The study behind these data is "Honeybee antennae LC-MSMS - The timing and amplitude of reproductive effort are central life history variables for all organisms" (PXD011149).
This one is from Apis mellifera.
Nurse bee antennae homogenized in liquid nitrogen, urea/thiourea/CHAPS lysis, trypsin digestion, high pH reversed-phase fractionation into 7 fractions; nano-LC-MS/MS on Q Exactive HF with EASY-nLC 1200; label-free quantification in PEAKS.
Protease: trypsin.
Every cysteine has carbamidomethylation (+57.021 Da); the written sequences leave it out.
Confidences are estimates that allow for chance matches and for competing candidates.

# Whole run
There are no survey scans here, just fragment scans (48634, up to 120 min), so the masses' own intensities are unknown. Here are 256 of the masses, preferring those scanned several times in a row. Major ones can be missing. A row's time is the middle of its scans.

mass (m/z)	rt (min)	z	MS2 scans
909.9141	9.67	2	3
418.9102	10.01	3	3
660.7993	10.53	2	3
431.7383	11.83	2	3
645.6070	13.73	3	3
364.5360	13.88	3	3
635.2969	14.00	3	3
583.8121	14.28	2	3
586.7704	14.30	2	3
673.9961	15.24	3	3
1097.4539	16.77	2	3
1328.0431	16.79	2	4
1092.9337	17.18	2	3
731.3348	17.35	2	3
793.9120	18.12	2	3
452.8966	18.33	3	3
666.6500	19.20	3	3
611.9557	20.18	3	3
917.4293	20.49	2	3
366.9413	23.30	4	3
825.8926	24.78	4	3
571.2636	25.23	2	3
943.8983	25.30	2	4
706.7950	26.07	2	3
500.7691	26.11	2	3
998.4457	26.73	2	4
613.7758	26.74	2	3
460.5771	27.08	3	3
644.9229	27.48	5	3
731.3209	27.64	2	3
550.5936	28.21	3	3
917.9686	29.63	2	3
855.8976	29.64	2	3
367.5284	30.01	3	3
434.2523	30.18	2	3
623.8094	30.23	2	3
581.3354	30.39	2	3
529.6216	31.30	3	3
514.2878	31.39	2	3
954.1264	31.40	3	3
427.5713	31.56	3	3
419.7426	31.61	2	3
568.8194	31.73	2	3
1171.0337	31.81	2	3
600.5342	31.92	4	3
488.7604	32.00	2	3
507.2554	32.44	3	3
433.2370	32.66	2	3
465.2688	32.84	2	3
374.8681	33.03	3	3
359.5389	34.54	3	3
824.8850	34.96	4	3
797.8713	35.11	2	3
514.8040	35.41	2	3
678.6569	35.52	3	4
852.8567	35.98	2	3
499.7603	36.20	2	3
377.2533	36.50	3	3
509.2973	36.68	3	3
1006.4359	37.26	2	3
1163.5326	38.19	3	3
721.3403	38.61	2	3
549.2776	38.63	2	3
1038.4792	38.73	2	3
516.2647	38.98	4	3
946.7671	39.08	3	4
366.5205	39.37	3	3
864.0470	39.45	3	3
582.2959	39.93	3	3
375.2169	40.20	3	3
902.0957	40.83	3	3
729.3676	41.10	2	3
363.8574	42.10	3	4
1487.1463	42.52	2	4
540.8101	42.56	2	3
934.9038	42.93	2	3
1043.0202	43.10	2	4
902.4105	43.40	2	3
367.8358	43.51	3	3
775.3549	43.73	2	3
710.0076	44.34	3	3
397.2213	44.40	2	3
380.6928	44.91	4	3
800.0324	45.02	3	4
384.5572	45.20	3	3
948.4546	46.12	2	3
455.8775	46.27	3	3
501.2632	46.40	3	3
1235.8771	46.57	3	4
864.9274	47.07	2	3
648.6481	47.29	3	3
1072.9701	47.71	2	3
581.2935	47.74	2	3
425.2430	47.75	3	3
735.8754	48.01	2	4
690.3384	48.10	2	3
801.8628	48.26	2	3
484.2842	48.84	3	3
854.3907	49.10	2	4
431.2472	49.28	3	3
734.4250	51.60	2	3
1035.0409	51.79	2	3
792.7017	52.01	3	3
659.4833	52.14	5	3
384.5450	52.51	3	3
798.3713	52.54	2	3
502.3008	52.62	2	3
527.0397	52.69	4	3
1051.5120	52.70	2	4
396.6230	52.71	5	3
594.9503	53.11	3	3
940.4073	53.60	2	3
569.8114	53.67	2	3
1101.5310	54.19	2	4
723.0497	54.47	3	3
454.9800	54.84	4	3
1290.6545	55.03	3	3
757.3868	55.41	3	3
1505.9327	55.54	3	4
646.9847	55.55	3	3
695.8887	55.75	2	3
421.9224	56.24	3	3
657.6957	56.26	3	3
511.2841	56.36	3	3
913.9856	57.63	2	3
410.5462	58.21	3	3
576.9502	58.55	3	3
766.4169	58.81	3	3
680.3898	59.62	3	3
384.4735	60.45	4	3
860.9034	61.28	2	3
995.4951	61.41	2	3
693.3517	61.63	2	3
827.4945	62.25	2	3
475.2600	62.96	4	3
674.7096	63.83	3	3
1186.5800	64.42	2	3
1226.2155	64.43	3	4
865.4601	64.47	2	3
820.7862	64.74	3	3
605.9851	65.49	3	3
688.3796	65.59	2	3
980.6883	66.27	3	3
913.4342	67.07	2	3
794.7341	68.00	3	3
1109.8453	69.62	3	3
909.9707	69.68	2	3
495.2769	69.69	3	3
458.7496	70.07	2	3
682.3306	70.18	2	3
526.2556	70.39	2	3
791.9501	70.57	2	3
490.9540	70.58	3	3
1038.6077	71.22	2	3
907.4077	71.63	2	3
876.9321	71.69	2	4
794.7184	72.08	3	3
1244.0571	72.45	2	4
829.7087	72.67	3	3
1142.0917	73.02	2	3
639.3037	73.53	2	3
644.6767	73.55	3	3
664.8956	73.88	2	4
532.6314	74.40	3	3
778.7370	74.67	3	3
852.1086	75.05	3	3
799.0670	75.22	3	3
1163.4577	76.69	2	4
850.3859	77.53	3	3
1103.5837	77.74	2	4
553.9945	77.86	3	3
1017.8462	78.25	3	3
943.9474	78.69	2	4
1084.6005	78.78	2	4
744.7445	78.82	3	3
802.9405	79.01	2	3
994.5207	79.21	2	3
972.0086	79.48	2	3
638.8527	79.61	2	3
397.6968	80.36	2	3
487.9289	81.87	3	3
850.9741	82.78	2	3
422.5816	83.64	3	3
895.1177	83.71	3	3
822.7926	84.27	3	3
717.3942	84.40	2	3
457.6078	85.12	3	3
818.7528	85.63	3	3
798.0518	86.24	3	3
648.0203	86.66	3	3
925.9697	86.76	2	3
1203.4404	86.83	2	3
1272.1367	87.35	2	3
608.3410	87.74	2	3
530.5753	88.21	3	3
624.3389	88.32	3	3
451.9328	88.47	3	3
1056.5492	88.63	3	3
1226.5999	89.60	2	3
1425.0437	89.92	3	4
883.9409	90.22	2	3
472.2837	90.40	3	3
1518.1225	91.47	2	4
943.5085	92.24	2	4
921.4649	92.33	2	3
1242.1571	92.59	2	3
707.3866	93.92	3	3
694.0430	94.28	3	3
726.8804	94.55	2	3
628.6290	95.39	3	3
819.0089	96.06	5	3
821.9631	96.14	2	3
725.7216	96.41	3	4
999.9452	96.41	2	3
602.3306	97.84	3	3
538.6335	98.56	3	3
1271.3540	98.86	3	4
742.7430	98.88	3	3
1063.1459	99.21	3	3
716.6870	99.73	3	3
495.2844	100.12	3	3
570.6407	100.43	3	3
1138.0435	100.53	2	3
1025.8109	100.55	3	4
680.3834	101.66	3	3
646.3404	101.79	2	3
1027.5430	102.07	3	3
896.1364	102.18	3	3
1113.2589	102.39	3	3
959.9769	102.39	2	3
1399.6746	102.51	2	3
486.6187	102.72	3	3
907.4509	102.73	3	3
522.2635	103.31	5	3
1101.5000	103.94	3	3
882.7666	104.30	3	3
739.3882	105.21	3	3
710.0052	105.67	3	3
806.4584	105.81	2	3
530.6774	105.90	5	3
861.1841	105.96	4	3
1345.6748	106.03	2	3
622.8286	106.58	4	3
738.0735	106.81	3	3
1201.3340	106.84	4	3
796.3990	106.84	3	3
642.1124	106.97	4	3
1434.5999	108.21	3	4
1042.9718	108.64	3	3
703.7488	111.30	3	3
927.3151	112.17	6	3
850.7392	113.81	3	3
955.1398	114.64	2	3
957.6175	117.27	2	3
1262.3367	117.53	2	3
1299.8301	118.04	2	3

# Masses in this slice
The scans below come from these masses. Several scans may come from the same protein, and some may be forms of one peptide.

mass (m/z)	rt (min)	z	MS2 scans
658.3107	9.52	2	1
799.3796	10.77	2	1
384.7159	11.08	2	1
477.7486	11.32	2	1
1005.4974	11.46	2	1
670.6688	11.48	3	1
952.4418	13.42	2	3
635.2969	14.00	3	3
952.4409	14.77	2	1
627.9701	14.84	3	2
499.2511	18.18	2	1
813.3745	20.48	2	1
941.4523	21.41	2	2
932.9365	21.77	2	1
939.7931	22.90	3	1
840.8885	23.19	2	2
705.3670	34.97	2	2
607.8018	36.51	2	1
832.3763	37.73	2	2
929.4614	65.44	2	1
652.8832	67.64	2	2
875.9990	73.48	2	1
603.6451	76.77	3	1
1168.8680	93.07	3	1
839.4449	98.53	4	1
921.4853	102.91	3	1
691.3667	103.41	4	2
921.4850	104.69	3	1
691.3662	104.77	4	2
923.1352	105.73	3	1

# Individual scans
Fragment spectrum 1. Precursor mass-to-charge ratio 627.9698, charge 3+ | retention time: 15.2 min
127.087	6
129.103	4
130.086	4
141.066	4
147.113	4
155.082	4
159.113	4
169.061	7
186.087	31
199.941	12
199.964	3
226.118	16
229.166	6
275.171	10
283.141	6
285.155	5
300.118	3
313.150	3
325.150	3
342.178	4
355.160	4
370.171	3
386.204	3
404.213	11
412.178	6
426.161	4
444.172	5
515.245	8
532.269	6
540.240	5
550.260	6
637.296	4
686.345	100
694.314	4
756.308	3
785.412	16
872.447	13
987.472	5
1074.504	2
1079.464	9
Candidate sequences:
* ANVGPQSGPSDSVGPQEGAK, 99%
Fragment ions:
mz,ion
147.113,y1
275.171,y3
404.213,y4
532.269,y5
686.345,y7
785.412,y8
872.447,y9
987.472,y10
1074.504,y11
186.087,b2
285.155,b3
342.178,b4
129.103,y1-18
130.086,y1-17
386.204,y4-18
515.245,y5-17
169.061,b2-17
325.150,b4-17
550.260,b6-17
637.296,b7-17
694.314,b8-17
1079.464,b12-18
127.087,int. GP-28
155.082,int. GP
226.118,int. PQ
283.141,int. GPQ
300.118,int. PSD
313.150,int. PQS
355.160,int. PQE
370.171,int. GPQS

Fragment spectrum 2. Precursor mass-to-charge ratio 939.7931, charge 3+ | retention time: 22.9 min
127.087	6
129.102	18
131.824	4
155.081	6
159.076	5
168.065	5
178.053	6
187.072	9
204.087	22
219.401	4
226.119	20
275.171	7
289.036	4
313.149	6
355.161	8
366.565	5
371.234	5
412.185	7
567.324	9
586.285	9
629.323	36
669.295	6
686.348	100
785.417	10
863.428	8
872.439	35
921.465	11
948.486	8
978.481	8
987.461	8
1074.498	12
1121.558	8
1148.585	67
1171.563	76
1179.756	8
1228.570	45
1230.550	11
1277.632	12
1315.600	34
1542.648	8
Relative to scan 1, the neutral mass is about 935.47 Da heavier. Shared peaks include that scan's y3, y7, y8, y9, y10 and y11. Shifted by that mass: scan 1's b2 to 1121.558 (b12 here), b4 to 1277.632 (b14 here).
Candidate sequences:
* ADIGPAEGPKANVGPQSGPSDSVGPQEGAK, 90%
Fragment ions:
mz,ion
275.171,y3
629.323,y6
686.348,y7
785.417,y8
872.439,y9
987.461,y10
1074.498,y11
1171.563,y12
586.285,y12^2
1228.570,y13
1315.600,y14
187.072,b2
1121.558,b12
1277.632,b14
129.102,y1-18
863.428,b19-18^2
159.076,a2
127.087,int. GP-28
155.081,int. GP
226.119,int. PQ
313.149,int. PQS
355.161,int. PQE
567.324,int. PKANVG

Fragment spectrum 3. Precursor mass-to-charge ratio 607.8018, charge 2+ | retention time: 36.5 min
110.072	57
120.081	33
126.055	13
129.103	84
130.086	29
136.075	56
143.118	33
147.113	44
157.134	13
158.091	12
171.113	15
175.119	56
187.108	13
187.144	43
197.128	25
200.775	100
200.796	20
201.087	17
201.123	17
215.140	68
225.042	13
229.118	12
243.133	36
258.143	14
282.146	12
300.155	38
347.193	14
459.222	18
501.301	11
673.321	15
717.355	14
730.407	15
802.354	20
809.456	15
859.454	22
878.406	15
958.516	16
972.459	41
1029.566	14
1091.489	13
Candidate sequences:
* LEGLEYYAEK, 99%
Fragment ions:
mz,ion
147.113,y1
347.193,y3
673.321,y5
802.354,y6
972.459,y8
243.133,b2
300.155,b3
129.103,y1-18
130.086,y1-17
258.143,y2-18
282.146,b3-18
215.140,a2
136.075,immonium Y

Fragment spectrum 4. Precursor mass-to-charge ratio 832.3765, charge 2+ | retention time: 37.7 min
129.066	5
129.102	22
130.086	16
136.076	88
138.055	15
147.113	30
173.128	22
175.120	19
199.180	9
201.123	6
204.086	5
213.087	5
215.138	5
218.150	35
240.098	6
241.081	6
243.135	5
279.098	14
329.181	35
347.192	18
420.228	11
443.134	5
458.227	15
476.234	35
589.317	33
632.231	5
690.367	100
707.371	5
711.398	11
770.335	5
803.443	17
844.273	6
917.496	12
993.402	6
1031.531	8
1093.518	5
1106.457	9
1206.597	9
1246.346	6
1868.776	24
Candidate sequences:
* [-17.0265]-QEYDNNNITLEEAK, 99%
Fragment ions:
mz,ion
147.113,y1
218.150,y2
347.192,y3
476.234,y4
589.317,y5
690.367,y6
803.443,y7
917.496,y8
1031.531,y9
241.081,b2
129.102,y1-18
130.086,y1-17
201.123,y2-17
329.181,y3-18
458.227,y4-18
844.273,b7-17
213.087,a2
215.138,int. IT
243.135,int. LE
279.098,int. YD
136.076,immonium Y

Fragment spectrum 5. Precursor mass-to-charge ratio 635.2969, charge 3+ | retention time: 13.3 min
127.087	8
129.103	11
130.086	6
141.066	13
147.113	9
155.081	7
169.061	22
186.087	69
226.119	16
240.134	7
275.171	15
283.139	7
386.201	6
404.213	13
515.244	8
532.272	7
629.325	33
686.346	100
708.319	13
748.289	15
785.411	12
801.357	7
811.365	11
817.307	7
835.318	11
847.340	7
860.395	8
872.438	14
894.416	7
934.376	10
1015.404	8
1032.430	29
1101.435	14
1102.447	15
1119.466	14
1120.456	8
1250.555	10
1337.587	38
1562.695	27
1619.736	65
Relative to scan 1, this peptide measures about 21.98 Da heavier. Recurring here: scan 1's b2, y1, y3, y4, y5, y7, y8 and y9.
Candidate sequences:
* ANVGPQSGPSDSVGPQEGAK + a sodium ion in place of a proton (+21.982 Da) (site open), 90%
Fragment ions:
mz,ion
147.113,y1
275.171,y3
404.213,y4
532.272,y5
629.325,y6
686.346,y7
785.411,y8
872.438,y9
1250.555,y13
1337.587,y14
1562.695,y16
1619.736,y17
186.087,b2
1032.430,b11
1119.466,b12
129.103,y1-18
130.086,y1-17
386.201,y4-18
515.244,y5-17
801.357,y17-18^2
169.061,b2-17
1015.404,b11-17
1102.447,b12-17
127.087,int. GP-28
155.081,int. GP
226.119,int. PQ
283.139,int. GPQ

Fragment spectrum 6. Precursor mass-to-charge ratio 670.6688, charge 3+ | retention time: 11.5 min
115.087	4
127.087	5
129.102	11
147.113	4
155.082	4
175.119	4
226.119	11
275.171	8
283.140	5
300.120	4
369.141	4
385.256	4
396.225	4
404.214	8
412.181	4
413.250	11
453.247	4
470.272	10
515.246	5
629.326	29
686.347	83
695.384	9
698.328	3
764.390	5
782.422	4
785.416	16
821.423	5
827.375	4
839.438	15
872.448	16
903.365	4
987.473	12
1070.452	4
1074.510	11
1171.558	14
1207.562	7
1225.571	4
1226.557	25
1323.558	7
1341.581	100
Against scan 1, this peptide measures about 128.10 Da heavier. Recurring here: scan 1's y1, y3, y4, y7, y8, y9, y10 and y11. Shifted by that mass: that scan's b3 to 413.250 (b4 here), b4 to 470.272 (b5 here).
Candidate sequences:
* KANVGPQSGPSDSVGPQEGAK, 99%
Fragment ions:
mz,ion
147.113,y1
275.171,y3
404.214,y4
629.326,y6
686.347,y7
785.416,y8
872.448,y9
987.473,y10
1074.510,y11
1171.558,y12
413.250,b4
470.272,b5
695.384,b7
782.422,b8
839.438,b9
1225.571,b13
129.102,y1-18
515.246,y5-17
396.225,b4-17
453.247,b5-17
821.423,b9-18
1207.562,b13-18
385.256,a4
127.087,int. GP-28
155.082,int. GP
226.119,int. PQ
283.140,int. GPQ
300.120,int. PSD
412.181,int. GPQE

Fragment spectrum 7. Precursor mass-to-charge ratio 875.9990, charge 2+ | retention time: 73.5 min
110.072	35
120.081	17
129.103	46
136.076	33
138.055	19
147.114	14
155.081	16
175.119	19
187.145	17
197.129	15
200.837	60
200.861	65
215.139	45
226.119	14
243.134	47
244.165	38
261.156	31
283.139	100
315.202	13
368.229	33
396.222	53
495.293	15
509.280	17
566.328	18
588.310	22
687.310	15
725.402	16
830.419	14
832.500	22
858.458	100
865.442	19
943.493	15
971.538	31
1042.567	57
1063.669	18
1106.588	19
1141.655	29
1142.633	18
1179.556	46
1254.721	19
Candidate sequences:
* TLPGQIVAIGVNCIAPK, 99%
Fragment ions:
mz,ion
147.114,y1
244.165,y2
315.202,y3
588.310,y5
858.458,y8
971.538,y9
1042.567,y10
1141.655,y11
1254.721,y12
215.139,b2
129.103,y1-18
197.129,b2-18
187.145,a2
283.139,int. PGQ
396.222,int. LPGQ
495.293,int. PGQIV
566.328,int. PGQIVA

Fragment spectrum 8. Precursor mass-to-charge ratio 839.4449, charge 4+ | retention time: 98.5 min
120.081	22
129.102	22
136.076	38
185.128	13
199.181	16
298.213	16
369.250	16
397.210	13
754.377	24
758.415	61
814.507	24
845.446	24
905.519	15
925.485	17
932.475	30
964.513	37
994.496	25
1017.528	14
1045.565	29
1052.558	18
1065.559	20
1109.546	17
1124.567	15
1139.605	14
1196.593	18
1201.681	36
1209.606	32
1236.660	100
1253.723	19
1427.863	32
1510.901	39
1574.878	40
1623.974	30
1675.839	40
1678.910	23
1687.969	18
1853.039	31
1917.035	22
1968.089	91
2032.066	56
Candidate sequences: no peptide assigned

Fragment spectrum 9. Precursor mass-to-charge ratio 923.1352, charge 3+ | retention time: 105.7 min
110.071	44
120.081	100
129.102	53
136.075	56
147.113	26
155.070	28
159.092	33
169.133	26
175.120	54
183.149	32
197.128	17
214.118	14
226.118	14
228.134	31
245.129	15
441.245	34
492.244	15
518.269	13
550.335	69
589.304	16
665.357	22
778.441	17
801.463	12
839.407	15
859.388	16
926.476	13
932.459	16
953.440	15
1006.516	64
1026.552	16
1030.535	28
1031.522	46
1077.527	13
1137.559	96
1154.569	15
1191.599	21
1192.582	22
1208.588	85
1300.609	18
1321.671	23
Candidate sequences:
* GVGVQFGPDVTQNFLAMNNLDYIVR, 90%
Fragment ions:
mz,ion
175.120,y1
550.335,y4
665.357,y5
778.441,y6
1006.516,y8
1137.559,y9
1208.588,y10
1321.671,y11
214.118,b3
441.245,b5
1191.599,y10-17
839.407,b9-18
129.102,a2
228.134,int. VQ
120.081,immonium F
136.075,immonium Y

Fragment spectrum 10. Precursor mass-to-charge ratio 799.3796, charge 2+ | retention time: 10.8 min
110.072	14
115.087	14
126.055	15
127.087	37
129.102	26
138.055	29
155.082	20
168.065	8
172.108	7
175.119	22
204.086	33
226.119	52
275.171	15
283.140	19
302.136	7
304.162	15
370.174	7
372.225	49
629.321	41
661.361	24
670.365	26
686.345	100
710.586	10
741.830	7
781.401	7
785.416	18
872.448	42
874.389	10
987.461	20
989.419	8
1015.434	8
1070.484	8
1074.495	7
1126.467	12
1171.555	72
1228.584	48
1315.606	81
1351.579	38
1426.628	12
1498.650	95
Compared with scan 1, this peptide measures about 284.14 Da lighter. Recurring here: scan 1's y3, y7, y8, y9, y10 and y11.
Candidate sequences:
* GPQSGPSDSVGPQEGAK, 99%
Fragment ions:
mz,ion
275.171,y3
629.321,y6
686.345,y7
785.416,y8
872.448,y9
987.461,y10
1074.495,y11
1171.555,y12
1228.584,y13
1315.606,y14
155.082,b2
283.140,b3
370.174,b4
129.102,y1-18
1426.628,y15-17
127.087,a2
226.119,int. PQ
302.136,int. DSV

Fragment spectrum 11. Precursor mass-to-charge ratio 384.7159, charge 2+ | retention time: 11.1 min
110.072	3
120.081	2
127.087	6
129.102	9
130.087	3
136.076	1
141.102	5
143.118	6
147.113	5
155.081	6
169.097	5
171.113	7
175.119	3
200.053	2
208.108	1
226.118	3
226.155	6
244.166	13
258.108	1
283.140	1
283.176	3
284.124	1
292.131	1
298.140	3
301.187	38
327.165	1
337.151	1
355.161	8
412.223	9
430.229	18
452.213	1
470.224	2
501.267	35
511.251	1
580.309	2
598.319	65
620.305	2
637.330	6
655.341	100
Candidate sequences:
* IGPAEGPK, 99%
Fragment ions:
mz,ion
147.113,y1
244.166,y2
301.187,y3
430.229,y4
501.267,y5
598.319,y6
655.341,y7
171.113,b2
129.102,y1-18
130.087,y1-17
226.155,y2-18
283.176,y3-18
412.223,y4-18
580.309,y6-18
637.330,y7-18
143.118,a2
127.087,int. GP-28
141.102,int. PA-28
155.081,int. GP
169.097,int. PA
226.118,int. GPA
258.108,int. AEG
284.124,int. EGP
298.140,int. PAE
355.161,int. GPAE
452.213,int. PAEGP

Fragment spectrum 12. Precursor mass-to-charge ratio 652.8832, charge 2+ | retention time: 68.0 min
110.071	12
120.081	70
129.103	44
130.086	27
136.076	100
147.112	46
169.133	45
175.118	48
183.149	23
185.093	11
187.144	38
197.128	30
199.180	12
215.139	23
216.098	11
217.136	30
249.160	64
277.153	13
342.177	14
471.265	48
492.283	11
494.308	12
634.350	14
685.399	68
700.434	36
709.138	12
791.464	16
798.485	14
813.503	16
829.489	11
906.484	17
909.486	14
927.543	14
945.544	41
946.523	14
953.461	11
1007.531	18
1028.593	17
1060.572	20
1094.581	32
Candidate sequences:
* YLTNIINNIVK, 90%
Fragment ions:
mz,ion
147.112,y1
700.434,y6
1028.593,y9
277.153,b2
129.103,y1-18
130.086,y1-17
249.160,a2
342.177,int. INN
136.076,immonium Y

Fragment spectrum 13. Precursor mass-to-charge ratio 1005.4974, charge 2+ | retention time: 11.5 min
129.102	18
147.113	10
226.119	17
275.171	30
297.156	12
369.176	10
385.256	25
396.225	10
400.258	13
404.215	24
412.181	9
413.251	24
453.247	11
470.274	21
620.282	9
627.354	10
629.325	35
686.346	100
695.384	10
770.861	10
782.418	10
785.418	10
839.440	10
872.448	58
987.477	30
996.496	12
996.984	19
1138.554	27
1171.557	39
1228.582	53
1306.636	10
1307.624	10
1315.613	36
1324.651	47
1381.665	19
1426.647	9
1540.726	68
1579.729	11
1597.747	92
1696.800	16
Same neutral mass as scan 6, in a different charge state and at about the same time. The peaks in common include scan 6's y3, y4, y6, y7, y8, y9, y10 and y12.
Candidate sequences:
* KANVGPQSGPSDSVGPQEGAK, 99%
Fragment ions:
mz,ion
147.113,y1
275.171,y3
404.215,y4
629.325,y6
686.346,y7
785.418,y8
872.448,y9
987.477,y10
1171.557,y12
1228.582,y13
1315.613,y14
1540.726,y16
770.861,y16^2
1597.747,y17
1696.800,y18
413.251,b4
470.274,b5
695.384,b7
782.418,b8
839.440,b9
1138.554,b12
1324.651,b14
1381.665,b15
129.102,y1-18
1426.647,y15-17
1579.729,y17-18
297.156,b3-17
396.225,b4-17
453.247,b5-17
1306.636,b14-18
1307.624,b14-17
385.256,a4
996.496,prec-18^2
996.984,prec-17^2
226.119,int. PQ
412.181,int. GPQE

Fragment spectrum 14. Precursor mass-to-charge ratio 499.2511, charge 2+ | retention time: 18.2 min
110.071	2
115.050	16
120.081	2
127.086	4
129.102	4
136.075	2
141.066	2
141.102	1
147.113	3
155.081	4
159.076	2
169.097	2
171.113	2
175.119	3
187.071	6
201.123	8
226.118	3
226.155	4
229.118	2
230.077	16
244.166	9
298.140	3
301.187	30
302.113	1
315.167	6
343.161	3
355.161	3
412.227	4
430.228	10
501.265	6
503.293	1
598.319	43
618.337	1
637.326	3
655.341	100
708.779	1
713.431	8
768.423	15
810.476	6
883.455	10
Relative to scan 11, this peptide measures about 229.07 Da heavier. The peaks in common include that scan's y1, y2, y3, y4, y5, y6 and y7.
Candidate sequences:
* [+43.0058]-ADIGPAEGPK, 85%
Fragment ions:
mz,ion
147.113,y1
244.166,y2
301.187,y3
430.228,y4
501.265,y5
598.319,y6
655.341,y7
768.423,y8
883.455,y9
115.050,b1
230.077,b2
343.161,b3
129.102,y1-18
226.155,y2-18
637.326,y7-18
315.167,a3
127.086,int. GP-28
141.102,int. PA-28
155.081,int. GP
159.076,int. EG-28
169.097,int. PA
171.113,int. IG
187.071,int. EG
201.123,int. DI-28
226.118,int. GPA
229.118,int. DI
298.140,int. PAE
355.161,int. GPAE

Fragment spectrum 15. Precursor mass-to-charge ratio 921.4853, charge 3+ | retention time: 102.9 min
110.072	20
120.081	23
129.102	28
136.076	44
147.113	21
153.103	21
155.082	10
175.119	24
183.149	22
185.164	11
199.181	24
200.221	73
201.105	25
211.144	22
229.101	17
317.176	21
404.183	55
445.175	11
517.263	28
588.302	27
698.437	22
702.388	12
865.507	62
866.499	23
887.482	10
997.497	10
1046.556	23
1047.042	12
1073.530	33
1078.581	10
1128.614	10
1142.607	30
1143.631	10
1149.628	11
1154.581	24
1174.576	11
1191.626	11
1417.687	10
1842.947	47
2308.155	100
Candidate sequences:
* ILPMSEVDALIAEHDRLEALAEQAK, 60%
Fragment ions:
mz,ion
147.113,y1
1046.556,y19^2
2308.155,y21
1154.581,y21^2
129.102,y1-18
199.181,a2
445.175,int. PMSE
110.072,immonium H

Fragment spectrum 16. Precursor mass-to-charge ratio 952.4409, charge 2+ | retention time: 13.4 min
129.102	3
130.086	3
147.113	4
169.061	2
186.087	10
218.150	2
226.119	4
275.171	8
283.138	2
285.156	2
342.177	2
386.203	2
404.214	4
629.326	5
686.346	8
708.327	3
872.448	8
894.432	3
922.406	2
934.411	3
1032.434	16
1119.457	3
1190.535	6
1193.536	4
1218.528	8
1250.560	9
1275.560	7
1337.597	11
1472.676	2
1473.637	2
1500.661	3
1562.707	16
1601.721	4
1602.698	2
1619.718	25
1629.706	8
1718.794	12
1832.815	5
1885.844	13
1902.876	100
Same neutral mass as scan 5, at another charge and at about the same time. The peaks in common include that scan's y4, y6, y7, y9, y13, y14, y16 and y17.
Candidate sequences:
* ANVGPQSGPSDSVGPQEGAK and a sodium ion in place of a proton (+21.982 Da), position not fixed by the fragments, 90%
Fragment ions:
mz,ion
147.113,y1
218.150,y2
275.171,y3
404.214,y4
629.326,y6
686.346,y7
872.448,y9
1193.536,y12
1250.560,y13
1337.597,y14
1562.707,y16
1619.718,y17
1718.794,y18
186.087,b2
285.156,b3
342.177,b4
1032.434,b11
1119.457,b12
1218.528,b13
1275.560,b14
1500.661,b16
1629.706,b17
129.102,y1-18
130.086,y1-17
386.203,y4-18
1601.721,y17-18
1602.698,y17-17
169.061,b2-17
1190.535,a13
1472.676,a16
226.119,int. PQ
283.138,int. GPQ

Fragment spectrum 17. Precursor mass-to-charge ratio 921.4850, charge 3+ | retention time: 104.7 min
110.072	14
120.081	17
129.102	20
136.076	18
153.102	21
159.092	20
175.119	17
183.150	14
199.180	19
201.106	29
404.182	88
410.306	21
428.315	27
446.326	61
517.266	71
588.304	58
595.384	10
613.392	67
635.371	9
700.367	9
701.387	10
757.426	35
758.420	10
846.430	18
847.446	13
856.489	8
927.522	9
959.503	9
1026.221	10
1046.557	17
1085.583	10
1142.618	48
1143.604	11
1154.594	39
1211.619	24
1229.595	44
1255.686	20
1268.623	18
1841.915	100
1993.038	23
Candidate sequences:
* ILPMSEVDALIAEHDRLEALAEQAK, 60%
Fragment ions:
mz,ion
847.446,y15^2
1993.038,y18
1046.557,y19^2
1154.594,y21^2
129.102,y1-18
199.180,a2
110.072,immonium H

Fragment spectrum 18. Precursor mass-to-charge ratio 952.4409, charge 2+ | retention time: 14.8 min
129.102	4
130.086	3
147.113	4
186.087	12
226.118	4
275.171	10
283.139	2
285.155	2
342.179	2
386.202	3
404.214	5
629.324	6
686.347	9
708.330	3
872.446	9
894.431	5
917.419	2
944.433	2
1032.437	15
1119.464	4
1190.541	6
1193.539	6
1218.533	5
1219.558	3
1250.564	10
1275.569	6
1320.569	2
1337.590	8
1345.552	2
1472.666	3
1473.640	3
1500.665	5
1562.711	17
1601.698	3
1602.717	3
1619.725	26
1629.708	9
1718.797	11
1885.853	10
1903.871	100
The same precursor as scan 16. Recurring here: that scan's y7, y9, y12, y13, y14, y16, y17 and y18.
Candidate sequences:
* ANVGPQSGPSDSVGPQEGAK with a sodium ion in place of a proton (+21.982 Da); the site is not settled, 90%
Fragment ions:
mz,ion
147.113,y1
275.171,y3
404.214,y4
629.324,y6
686.347,y7
872.446,y9
1193.539,y12
1250.564,y13
1337.590,y14
1562.711,y16
1619.725,y17
1718.797,y18
186.087,b2
285.155,b3
342.179,b4
1032.437,b11
1119.464,b12
1218.533,b13
1275.569,b14
1500.665,b16
1629.708,b17
129.102,y1-18
130.086,y1-17
386.202,y4-18
1320.569,y14-17
1190.541,a13
1472.666,a16
1903.871,prec
226.118,int. PQ
283.139,int. GPQ

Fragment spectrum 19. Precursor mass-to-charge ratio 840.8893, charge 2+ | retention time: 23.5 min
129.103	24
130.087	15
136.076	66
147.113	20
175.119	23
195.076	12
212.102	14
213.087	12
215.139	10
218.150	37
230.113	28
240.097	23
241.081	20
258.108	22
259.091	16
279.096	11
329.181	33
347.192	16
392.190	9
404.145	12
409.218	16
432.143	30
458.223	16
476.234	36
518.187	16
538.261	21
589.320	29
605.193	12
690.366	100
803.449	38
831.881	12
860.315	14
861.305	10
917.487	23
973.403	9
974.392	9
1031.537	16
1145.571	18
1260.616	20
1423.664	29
Relative to scan 4, this peptide measures about 17.03 Da heavier. Recurring here: that scan's y2, y3, y4, y5, y6, y7, y8 and y9. Shifted by that mass: that scan's b2 to 258.108.
Candidate sequences:
* QEYDNNNITLEEAK, 99%
Fragment ions:
mz,ion
147.113,y1
218.150,y2
347.192,y3
476.234,y4
589.320,y5
690.366,y6
803.449,y7
917.487,y8
1031.537,y9
1145.571,y10
1260.616,y11
1423.664,y12
258.108,b2
129.103,y1-18
130.087,y1-17
329.181,y3-18
458.223,y4-18
240.097,b2-18
241.081,b2-17
404.145,b3-17
518.187,b4-18
860.315,b7-18
861.305,b7-17
973.403,b8-18
974.392,b8-17
230.113,a2
831.881,prec-18^2
215.139,int. IT
259.091,int. EE
279.096,int. YD
136.076,immonium Y

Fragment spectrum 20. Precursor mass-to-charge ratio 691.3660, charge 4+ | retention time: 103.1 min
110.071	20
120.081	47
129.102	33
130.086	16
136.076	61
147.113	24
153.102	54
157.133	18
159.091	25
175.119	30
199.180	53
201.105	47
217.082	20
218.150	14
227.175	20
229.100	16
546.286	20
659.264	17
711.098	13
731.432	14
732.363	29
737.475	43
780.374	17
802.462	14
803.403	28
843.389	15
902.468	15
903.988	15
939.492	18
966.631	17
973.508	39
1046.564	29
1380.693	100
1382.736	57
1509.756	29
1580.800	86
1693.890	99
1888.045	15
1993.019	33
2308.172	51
Candidate sequences:
* ILPMSEVDALIAEHDRLEALAEQAK, 99%
Fragment ions:
mz,ion
147.113,y1
218.150,y2
546.286,y5
1509.756,y13
1580.800,y14
1693.890,y15
903.988,y16^2
939.492,y17^2
1993.019,y18
1046.564,y19^2
2308.172,y21
227.175,b2
1382.736,b13
129.102,y1-18
130.086,y1-17
199.180,a2
201.105,int. PM-28
217.082,int. SE
229.100,int. PM
110.071,immonium H

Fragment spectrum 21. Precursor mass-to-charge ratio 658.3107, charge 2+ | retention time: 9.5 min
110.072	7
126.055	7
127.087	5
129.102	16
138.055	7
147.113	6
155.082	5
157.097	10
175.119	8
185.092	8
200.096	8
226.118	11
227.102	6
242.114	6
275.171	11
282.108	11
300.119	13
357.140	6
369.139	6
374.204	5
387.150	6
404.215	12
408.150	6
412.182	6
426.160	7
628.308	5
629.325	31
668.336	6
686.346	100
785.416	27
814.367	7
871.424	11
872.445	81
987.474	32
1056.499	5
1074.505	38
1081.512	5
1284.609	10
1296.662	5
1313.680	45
Relative to scan 10, this peptide measures about 282.14 Da lighter. The peaks in common include that scan's y3, y6, y7, y8, y9, y10 and y11.
Candidate sequences:
* SGPSDSVGPQEGAK, 99%
Fragment ions:
mz,ion
147.113,y1
275.171,y3
404.215,y4
629.325,y6
686.346,y7
785.416,y8
872.445,y9
987.474,y10
1074.505,y11
242.114,b3
129.102,y1-18
668.336,y7-18
1056.499,y11-18
426.160,b5-18
127.087,int. GP-28
155.082,int. GP
157.097,int. VG
185.092,int. PS
226.118,int. PQ
282.108,int. PSD-18
300.119,int. PSD
357.140,int. GPSD
387.150,int. PSDS
412.182,int. GPQE

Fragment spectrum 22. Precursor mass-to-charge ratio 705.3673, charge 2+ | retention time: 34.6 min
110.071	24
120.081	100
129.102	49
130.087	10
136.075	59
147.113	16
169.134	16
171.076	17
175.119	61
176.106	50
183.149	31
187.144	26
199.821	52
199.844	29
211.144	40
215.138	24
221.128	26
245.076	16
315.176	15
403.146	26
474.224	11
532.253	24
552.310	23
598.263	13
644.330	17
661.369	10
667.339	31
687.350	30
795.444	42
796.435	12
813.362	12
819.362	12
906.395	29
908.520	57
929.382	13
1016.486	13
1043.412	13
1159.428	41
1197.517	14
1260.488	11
Candidate sequences:
* ASDEVIKDTLYR, 99%
Fragment ions:
mz,ion
175.119,y1
552.310,y4
667.339,y5
795.444,y6
908.520,y7
403.146,b4
136.075,immonium Y

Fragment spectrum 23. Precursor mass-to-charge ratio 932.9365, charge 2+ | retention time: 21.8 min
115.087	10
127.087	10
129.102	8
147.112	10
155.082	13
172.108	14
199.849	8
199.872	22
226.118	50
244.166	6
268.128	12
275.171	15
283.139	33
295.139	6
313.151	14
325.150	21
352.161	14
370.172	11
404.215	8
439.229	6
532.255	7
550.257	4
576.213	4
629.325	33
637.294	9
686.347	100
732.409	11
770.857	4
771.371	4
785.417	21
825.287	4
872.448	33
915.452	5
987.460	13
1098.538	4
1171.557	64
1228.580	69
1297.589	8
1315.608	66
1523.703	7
Relative to scan 1, the neutral mass is about 17.03 Da lighter. Shared peaks include scan 1's y1, y3, y4, y7, y8 and y9. Shifted by that mass: that scan's b3 to 268.128, b4 to 325.150.
Candidate sequences:
* AN[-17.0265]VGPQSGPSDSVGPQEGAK, 60%
* ANVGPQ[-17.0265]SGPSDSVGPQEGAK, 5%
The fragments leave the site open.
Fragment ions under the best match:
mz,ion
147.112,y1
275.171,y3
404.215,y4
629.325,y6
686.347,y7
785.417,y8
872.448,y9
1171.557,y12
1228.580,y13
1315.608,y14
770.857,y16^2
268.128,b3
325.150,b4
550.257,b6
637.294,b7
129.102,y1-18
1297.589,y14-18
1523.703,y16-17
532.255,b6-18
127.087,int. GP-28
155.082,int. GP
226.118,int. PQ
283.139,int. GPQ
295.139,int. PQS-18
313.151,int. PQS
370.172,int. GPQS

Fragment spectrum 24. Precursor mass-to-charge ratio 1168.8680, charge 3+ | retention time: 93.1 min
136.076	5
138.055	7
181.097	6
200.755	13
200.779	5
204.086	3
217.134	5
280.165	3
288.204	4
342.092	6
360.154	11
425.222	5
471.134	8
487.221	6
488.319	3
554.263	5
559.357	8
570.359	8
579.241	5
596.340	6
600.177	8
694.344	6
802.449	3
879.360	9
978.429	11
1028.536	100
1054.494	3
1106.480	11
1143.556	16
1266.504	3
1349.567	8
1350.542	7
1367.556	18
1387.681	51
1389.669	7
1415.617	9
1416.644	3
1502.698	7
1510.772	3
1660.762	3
Candidate sequences: unknown

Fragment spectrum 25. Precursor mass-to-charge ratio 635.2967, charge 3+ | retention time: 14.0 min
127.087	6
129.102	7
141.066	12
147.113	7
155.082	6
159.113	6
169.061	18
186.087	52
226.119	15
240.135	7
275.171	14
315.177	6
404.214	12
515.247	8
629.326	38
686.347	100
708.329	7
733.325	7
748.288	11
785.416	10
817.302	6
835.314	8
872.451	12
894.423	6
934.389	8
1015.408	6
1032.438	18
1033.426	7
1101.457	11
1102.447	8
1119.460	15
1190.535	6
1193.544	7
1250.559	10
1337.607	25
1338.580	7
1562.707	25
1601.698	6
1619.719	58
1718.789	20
The same precursor as scan 5. Shared peaks include that scan's y6, y7, y8, y9, y13, y14, y16 and y17.
Candidate sequences:
* ANVGPQSGPSDSVGPQEGAK with a sodium ion in place of a proton (+21.982 Da); the site is not settled, 90%
Fragment ions:
mz,ion
147.113,y1
275.171,y3
404.214,y4
629.326,y6
686.347,y7
785.416,y8
872.451,y9
1193.544,y12
1250.559,y13
1337.607,y14
733.325,y15^2
1562.707,y16
1619.719,y17
1718.789,y18
186.087,b2
1032.438,b11
1119.460,b12
129.102,y1-18
515.247,y5-17
169.061,b2-17
1015.408,b11-17
1101.457,b12-18
1102.447,b12-17
127.087,int. GP-28
155.082,int. GP
226.119,int. PQ

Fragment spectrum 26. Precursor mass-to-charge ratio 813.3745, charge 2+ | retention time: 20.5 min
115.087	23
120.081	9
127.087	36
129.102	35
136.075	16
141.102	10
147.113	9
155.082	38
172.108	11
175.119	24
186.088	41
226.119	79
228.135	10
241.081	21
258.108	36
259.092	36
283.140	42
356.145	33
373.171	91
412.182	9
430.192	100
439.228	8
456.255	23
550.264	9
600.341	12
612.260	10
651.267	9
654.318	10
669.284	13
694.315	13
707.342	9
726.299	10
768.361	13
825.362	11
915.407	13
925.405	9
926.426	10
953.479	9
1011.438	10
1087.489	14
Candidate sequences:
* ANVGPQSGPSDSVGPQE, 90%
Fragment ions:
mz,ion
373.171,y3
430.192,y4
915.407,y9
186.088,b2
439.228,b5
654.318,b7
258.108,y2-18
259.092,y2-17
356.145,y3-17
412.182,y4-18
550.264,b6-17
694.315,b8-17
127.087,int. GP-28
155.082,int. GP
226.119,int. PQ
283.140,int. GPQ

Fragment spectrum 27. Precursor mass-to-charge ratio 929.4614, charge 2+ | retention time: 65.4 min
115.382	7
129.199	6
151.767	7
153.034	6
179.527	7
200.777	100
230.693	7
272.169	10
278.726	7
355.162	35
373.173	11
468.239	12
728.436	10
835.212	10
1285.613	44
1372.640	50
Candidate sequences:
* [+42.0106]-ASATISPTEDDELTLPR, 90%
Fragment ions:
mz,ion
272.169,y2
728.436,y6
1285.613,y11
1372.640,y12
373.173,b4
355.162,b4-18
468.239,b5-18

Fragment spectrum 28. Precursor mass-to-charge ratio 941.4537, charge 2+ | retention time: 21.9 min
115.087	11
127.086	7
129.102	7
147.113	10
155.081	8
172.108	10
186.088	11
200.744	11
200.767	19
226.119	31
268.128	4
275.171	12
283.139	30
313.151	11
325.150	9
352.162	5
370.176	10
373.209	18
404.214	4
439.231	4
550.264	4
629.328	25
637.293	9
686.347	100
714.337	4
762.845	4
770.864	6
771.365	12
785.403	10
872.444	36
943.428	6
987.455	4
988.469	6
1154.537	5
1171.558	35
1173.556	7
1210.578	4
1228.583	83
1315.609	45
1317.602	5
The same neutral mass as scan 1, in a different charge state, but 7 min later. Shared peaks include scan 1's b2, y1, y3, y4, y7 and y9.
Candidate sequences:
* ANVGPQSGPSDSVGPQEGAK, 99%
Fragment ions:
mz,ion
147.113,y1
275.171,y3
404.214,y4
629.328,y6
686.347,y7
872.444,y9
1171.558,y12
1228.583,y13
1315.609,y14
770.864,y16^2
186.088,b2
439.231,b5
129.102,y1-18
1154.537,y12-17
1210.578,y13-18
268.128,b3-17
325.150,b4-17
550.264,b6-17
637.293,b7-17
127.086,int. GP-28
155.081,int. GP
226.119,int. PQ
283.139,int. GPQ
313.151,int. PQS

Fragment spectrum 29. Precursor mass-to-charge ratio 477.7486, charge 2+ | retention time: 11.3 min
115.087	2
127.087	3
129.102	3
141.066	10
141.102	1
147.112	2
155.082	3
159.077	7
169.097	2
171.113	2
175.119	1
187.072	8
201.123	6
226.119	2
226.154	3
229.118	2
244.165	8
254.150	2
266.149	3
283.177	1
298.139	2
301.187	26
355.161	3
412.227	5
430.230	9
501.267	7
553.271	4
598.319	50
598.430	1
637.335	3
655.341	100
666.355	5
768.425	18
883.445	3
Relative to scan 14, the neutral mass is about 43.00 Da lighter. Shared peaks include that scan's y2, y3, y4, y5, y6, y7, y8 and y9. Shifted by that mass: scan 14's b2 to 187.072.
Candidate sequences:
* ADIGPAEGPK, 99%
Fragment ions:
mz,ion
147.112,y1
244.165,y2
301.187,y3
430.230,y4
501.267,y5
598.319,y6
655.341,y7
768.425,y8
883.445,y9
187.072,b2
129.102,y1-18
226.154,y2-18
283.177,y3-18
637.335,y7-18
159.077,a2
127.087,int. GP-28
141.102,int. PA-28
155.082,int. GP
169.097,int. PA
171.113,int. IG
201.123,int. DI-28
226.119,int. GPA
229.118,int. DI
298.139,int. PAE
355.161,int. GPAE

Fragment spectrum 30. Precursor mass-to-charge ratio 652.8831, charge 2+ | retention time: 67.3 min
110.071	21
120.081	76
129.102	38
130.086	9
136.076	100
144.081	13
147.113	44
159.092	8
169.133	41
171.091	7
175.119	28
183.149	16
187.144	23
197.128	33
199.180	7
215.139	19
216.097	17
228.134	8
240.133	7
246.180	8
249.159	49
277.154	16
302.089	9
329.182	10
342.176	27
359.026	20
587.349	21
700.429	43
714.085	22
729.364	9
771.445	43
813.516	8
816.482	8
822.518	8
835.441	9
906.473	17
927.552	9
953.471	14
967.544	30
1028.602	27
Same precursor as scan 12. The peaks in common include that scan's b2, y1, y6 and y9.
Candidate sequences:
* YLTNIINNIVK, 99%
Fragment ions:
mz,ion
147.113,y1
246.180,y2
587.349,y5
700.429,y6
813.516,y7
927.552,y8
1028.602,y9
277.154,b2
129.102,y1-18
130.086,y1-17
249.159,a2
329.182,int. LTN
342.176,int. INN
136.076,immonium Y

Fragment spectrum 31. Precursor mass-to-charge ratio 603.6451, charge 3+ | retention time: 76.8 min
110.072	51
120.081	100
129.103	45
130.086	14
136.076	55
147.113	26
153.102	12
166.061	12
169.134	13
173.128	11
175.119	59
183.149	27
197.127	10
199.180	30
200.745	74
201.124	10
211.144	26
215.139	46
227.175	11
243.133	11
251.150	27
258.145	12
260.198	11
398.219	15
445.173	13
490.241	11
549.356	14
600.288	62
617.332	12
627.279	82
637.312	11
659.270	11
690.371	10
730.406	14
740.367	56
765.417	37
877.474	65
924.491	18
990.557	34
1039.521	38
Compared with scan 20, the neutral mass is about 953.52 Da lighter. The peaks in common include scan 20's b2. Moved by the same mass: scan 20's y14 to 627.279 (y5 here), y15 to 740.367 (y6 here), y18 to 1039.521 (y9 here).
Candidate sequences:
* ILPMSEVDALIAEHDR, 90%
Fragment ions:
mz,ion
175.119,y1
627.279,y5
740.367,y6
924.491,y8
1039.521,y9
227.175,b2
199.180,a2
445.173,int. PMSE
659.270,int. PMSEVD
110.072,immonium H

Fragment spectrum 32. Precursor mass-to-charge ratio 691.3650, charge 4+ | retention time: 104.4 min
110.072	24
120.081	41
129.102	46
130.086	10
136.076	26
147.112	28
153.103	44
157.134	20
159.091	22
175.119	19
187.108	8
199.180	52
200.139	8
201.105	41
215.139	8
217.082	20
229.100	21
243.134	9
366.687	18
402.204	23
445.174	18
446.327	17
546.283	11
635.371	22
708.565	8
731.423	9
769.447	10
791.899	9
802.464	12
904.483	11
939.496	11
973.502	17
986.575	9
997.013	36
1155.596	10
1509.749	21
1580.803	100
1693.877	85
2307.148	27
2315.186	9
Same precursor as scan 20. Recurring here: that scan's y1, y5, y13, y14, y15 and y17^2.
Candidate sequences:
* ILPMSEVDALIAEHDRLEALAEQAK, 90%
Fragment ions:
mz,ion
147.112,y1
546.283,y5
1509.749,y13
1580.803,y14
1693.877,y15
939.496,y17^2
997.013,y18^2
129.102,y1-18
130.086,y1-17
200.139,y2-18
199.180,a2
201.105,int. PM-28
215.139,int. LE-28
217.082,int. SE
229.100,int. PM
243.134,int. LE
445.174,int. PMSE
110.072,immonium H

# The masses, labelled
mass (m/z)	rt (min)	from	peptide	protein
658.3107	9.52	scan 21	SGPSDSVGPQEGAK	Apidermin 3 precursor (A0A7M6W8H3)
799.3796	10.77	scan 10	GPQSGPSDSVGPQEGAK	Apidermin 3 precursor (A0A7M6W8H3)
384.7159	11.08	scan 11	IGPAEGPK	Apidermin 3 precursor (A0A7M6W8H3)
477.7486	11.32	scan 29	ADIGPAEGPK	Apidermin 3 precursor (A0A7M6W8H3)
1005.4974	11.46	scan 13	KANVGPQSGPSDSVGPQEGAK	Apidermin 3 precursor (A0A7M6W8H3)
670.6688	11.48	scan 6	KANVGPQSGPSDSVGPQEGAK	Apidermin 3 precursor (A0A7M6W8H3)
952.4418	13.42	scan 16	ANVGPQSGPSDSVGPQEGAK plus a sodium ion in place of a proton (+21.982 Da), site not determined	Apidermin 3 precursor (A0A7M6W8H3)
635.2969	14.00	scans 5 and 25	ANVGPQSGPSDSVGPQEGAK plus a sodium ion in place of a proton (+21.982 Da), site not determined	Apidermin 3 precursor (A0A7M6W8H3)
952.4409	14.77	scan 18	ANVGPQSGPSDSVGPQEGAK, carrying a sodium ion in place of a proton (+21.982 Da) at an undetermined site	Apidermin 3 precursor (A0A7M6W8H3)
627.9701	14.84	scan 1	ANVGPQSGPSDSVGPQEGAK	Apidermin 3 precursor (A0A7M6W8H3)
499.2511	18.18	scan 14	[+43.0058]-ADIGPAEGPK	Apidermin 3 precursor (A0A7M6W8H3)
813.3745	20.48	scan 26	ANVGPQSGPSDSVGPQE	Apidermin 3 precursor (A0A7M6W8H3)
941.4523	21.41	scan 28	ANVGPQSGPSDSVGPQEGAK	Apidermin 3 precursor (A0A7M6W8H3)
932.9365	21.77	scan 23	AN[-17.0265]VGPQSGPSDSVGPQEGAK (uncertain)	Apidermin 3 precursor (A0A7M6W8H3), if the peptide is right
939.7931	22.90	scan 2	ADIGPAEGPKANVGPQSGPSDSVGPQEGAK	Apidermin 3 precursor (A0A7M6W8H3)
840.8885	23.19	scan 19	QEYDNNNITLEEAK	Proteasome subunit alpha type (A0A7M7L5A9)
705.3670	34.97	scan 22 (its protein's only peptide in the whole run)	ASDEVIKDTLYR	RNA-binding protein spenito isoform X1 (A0A7M7GJM3) (rests on one peptide)
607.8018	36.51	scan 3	LEGLEYYAEK	Uncharacterized protein LOC410793 (A0A7M7GX17)
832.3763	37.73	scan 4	[-17.0265]-QEYDNNNITLEEAK	Proteasome subunit alpha type (A0A7M7L5A9)
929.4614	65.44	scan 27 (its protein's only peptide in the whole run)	[+42.0106]-ASATISPTEDDELTLPR	Protein Dr1 (A0A7M7R573) (rests on one peptide)
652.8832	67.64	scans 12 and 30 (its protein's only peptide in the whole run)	YLTNIINNIVK	FXNA-like protease (A0A7M7IHP8) (rests on one peptide)
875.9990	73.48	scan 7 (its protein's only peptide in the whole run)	TLPGQIVAIGVNCIAPK	Selenocysteine Se-methyltransferase (A0A7M7R7C6) (rests on one peptide)
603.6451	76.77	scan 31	ILPMSEVDALIAEHDR	Proteasome subunit alpha type (A0A7M7L5A9)
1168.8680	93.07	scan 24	unassigned	-
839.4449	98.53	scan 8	unassigned	-
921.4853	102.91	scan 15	ILPMSEVDALIAEHDRLEALAEQAK (uncertain)	Proteasome subunit alpha type (A0A7M7L5A9), if the peptide is right
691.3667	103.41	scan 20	ILPMSEVDALIAEHDRLEALAEQAK	Proteasome subunit alpha type (A0A7M7L5A9)
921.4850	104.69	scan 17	ILPMSEVDALIAEHDRLEALAEQAK (uncertain)	Proteasome subunit alpha type (A0A7M7L5A9), if the peptide is right
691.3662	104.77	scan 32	ILPMSEVDALIAEHDRLEALAEQAK	Proteasome subunit alpha type (A0A7M7L5A9)
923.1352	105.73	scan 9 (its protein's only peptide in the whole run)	GVGVQFGPDVTQNFLAMNNLDYIVR	Serine/threonine-protein phosphatase 5 (A0A7M7H0M3) (rests on one peptide)

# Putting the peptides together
- Scans 1, 2, 5, 6, 10, 11, 13, 14, 16, 18, 21, 25, 26, 28 and 29: 8 peptides of Apidermin 3 precursor (409716, A0A7M6W8H3). These scans cover residues 107-136 of its 275 residues. Scan 23 may belong here too.
- Scans 4, 19, 20, 31 and 32: 3 peptides of Proteasome subunit alpha type (LOC113218560, A0A7M7L5A9). These scans cover residues 177-190 and 227-251 of its 257 residues. Scans 15 and 17 may belong here too.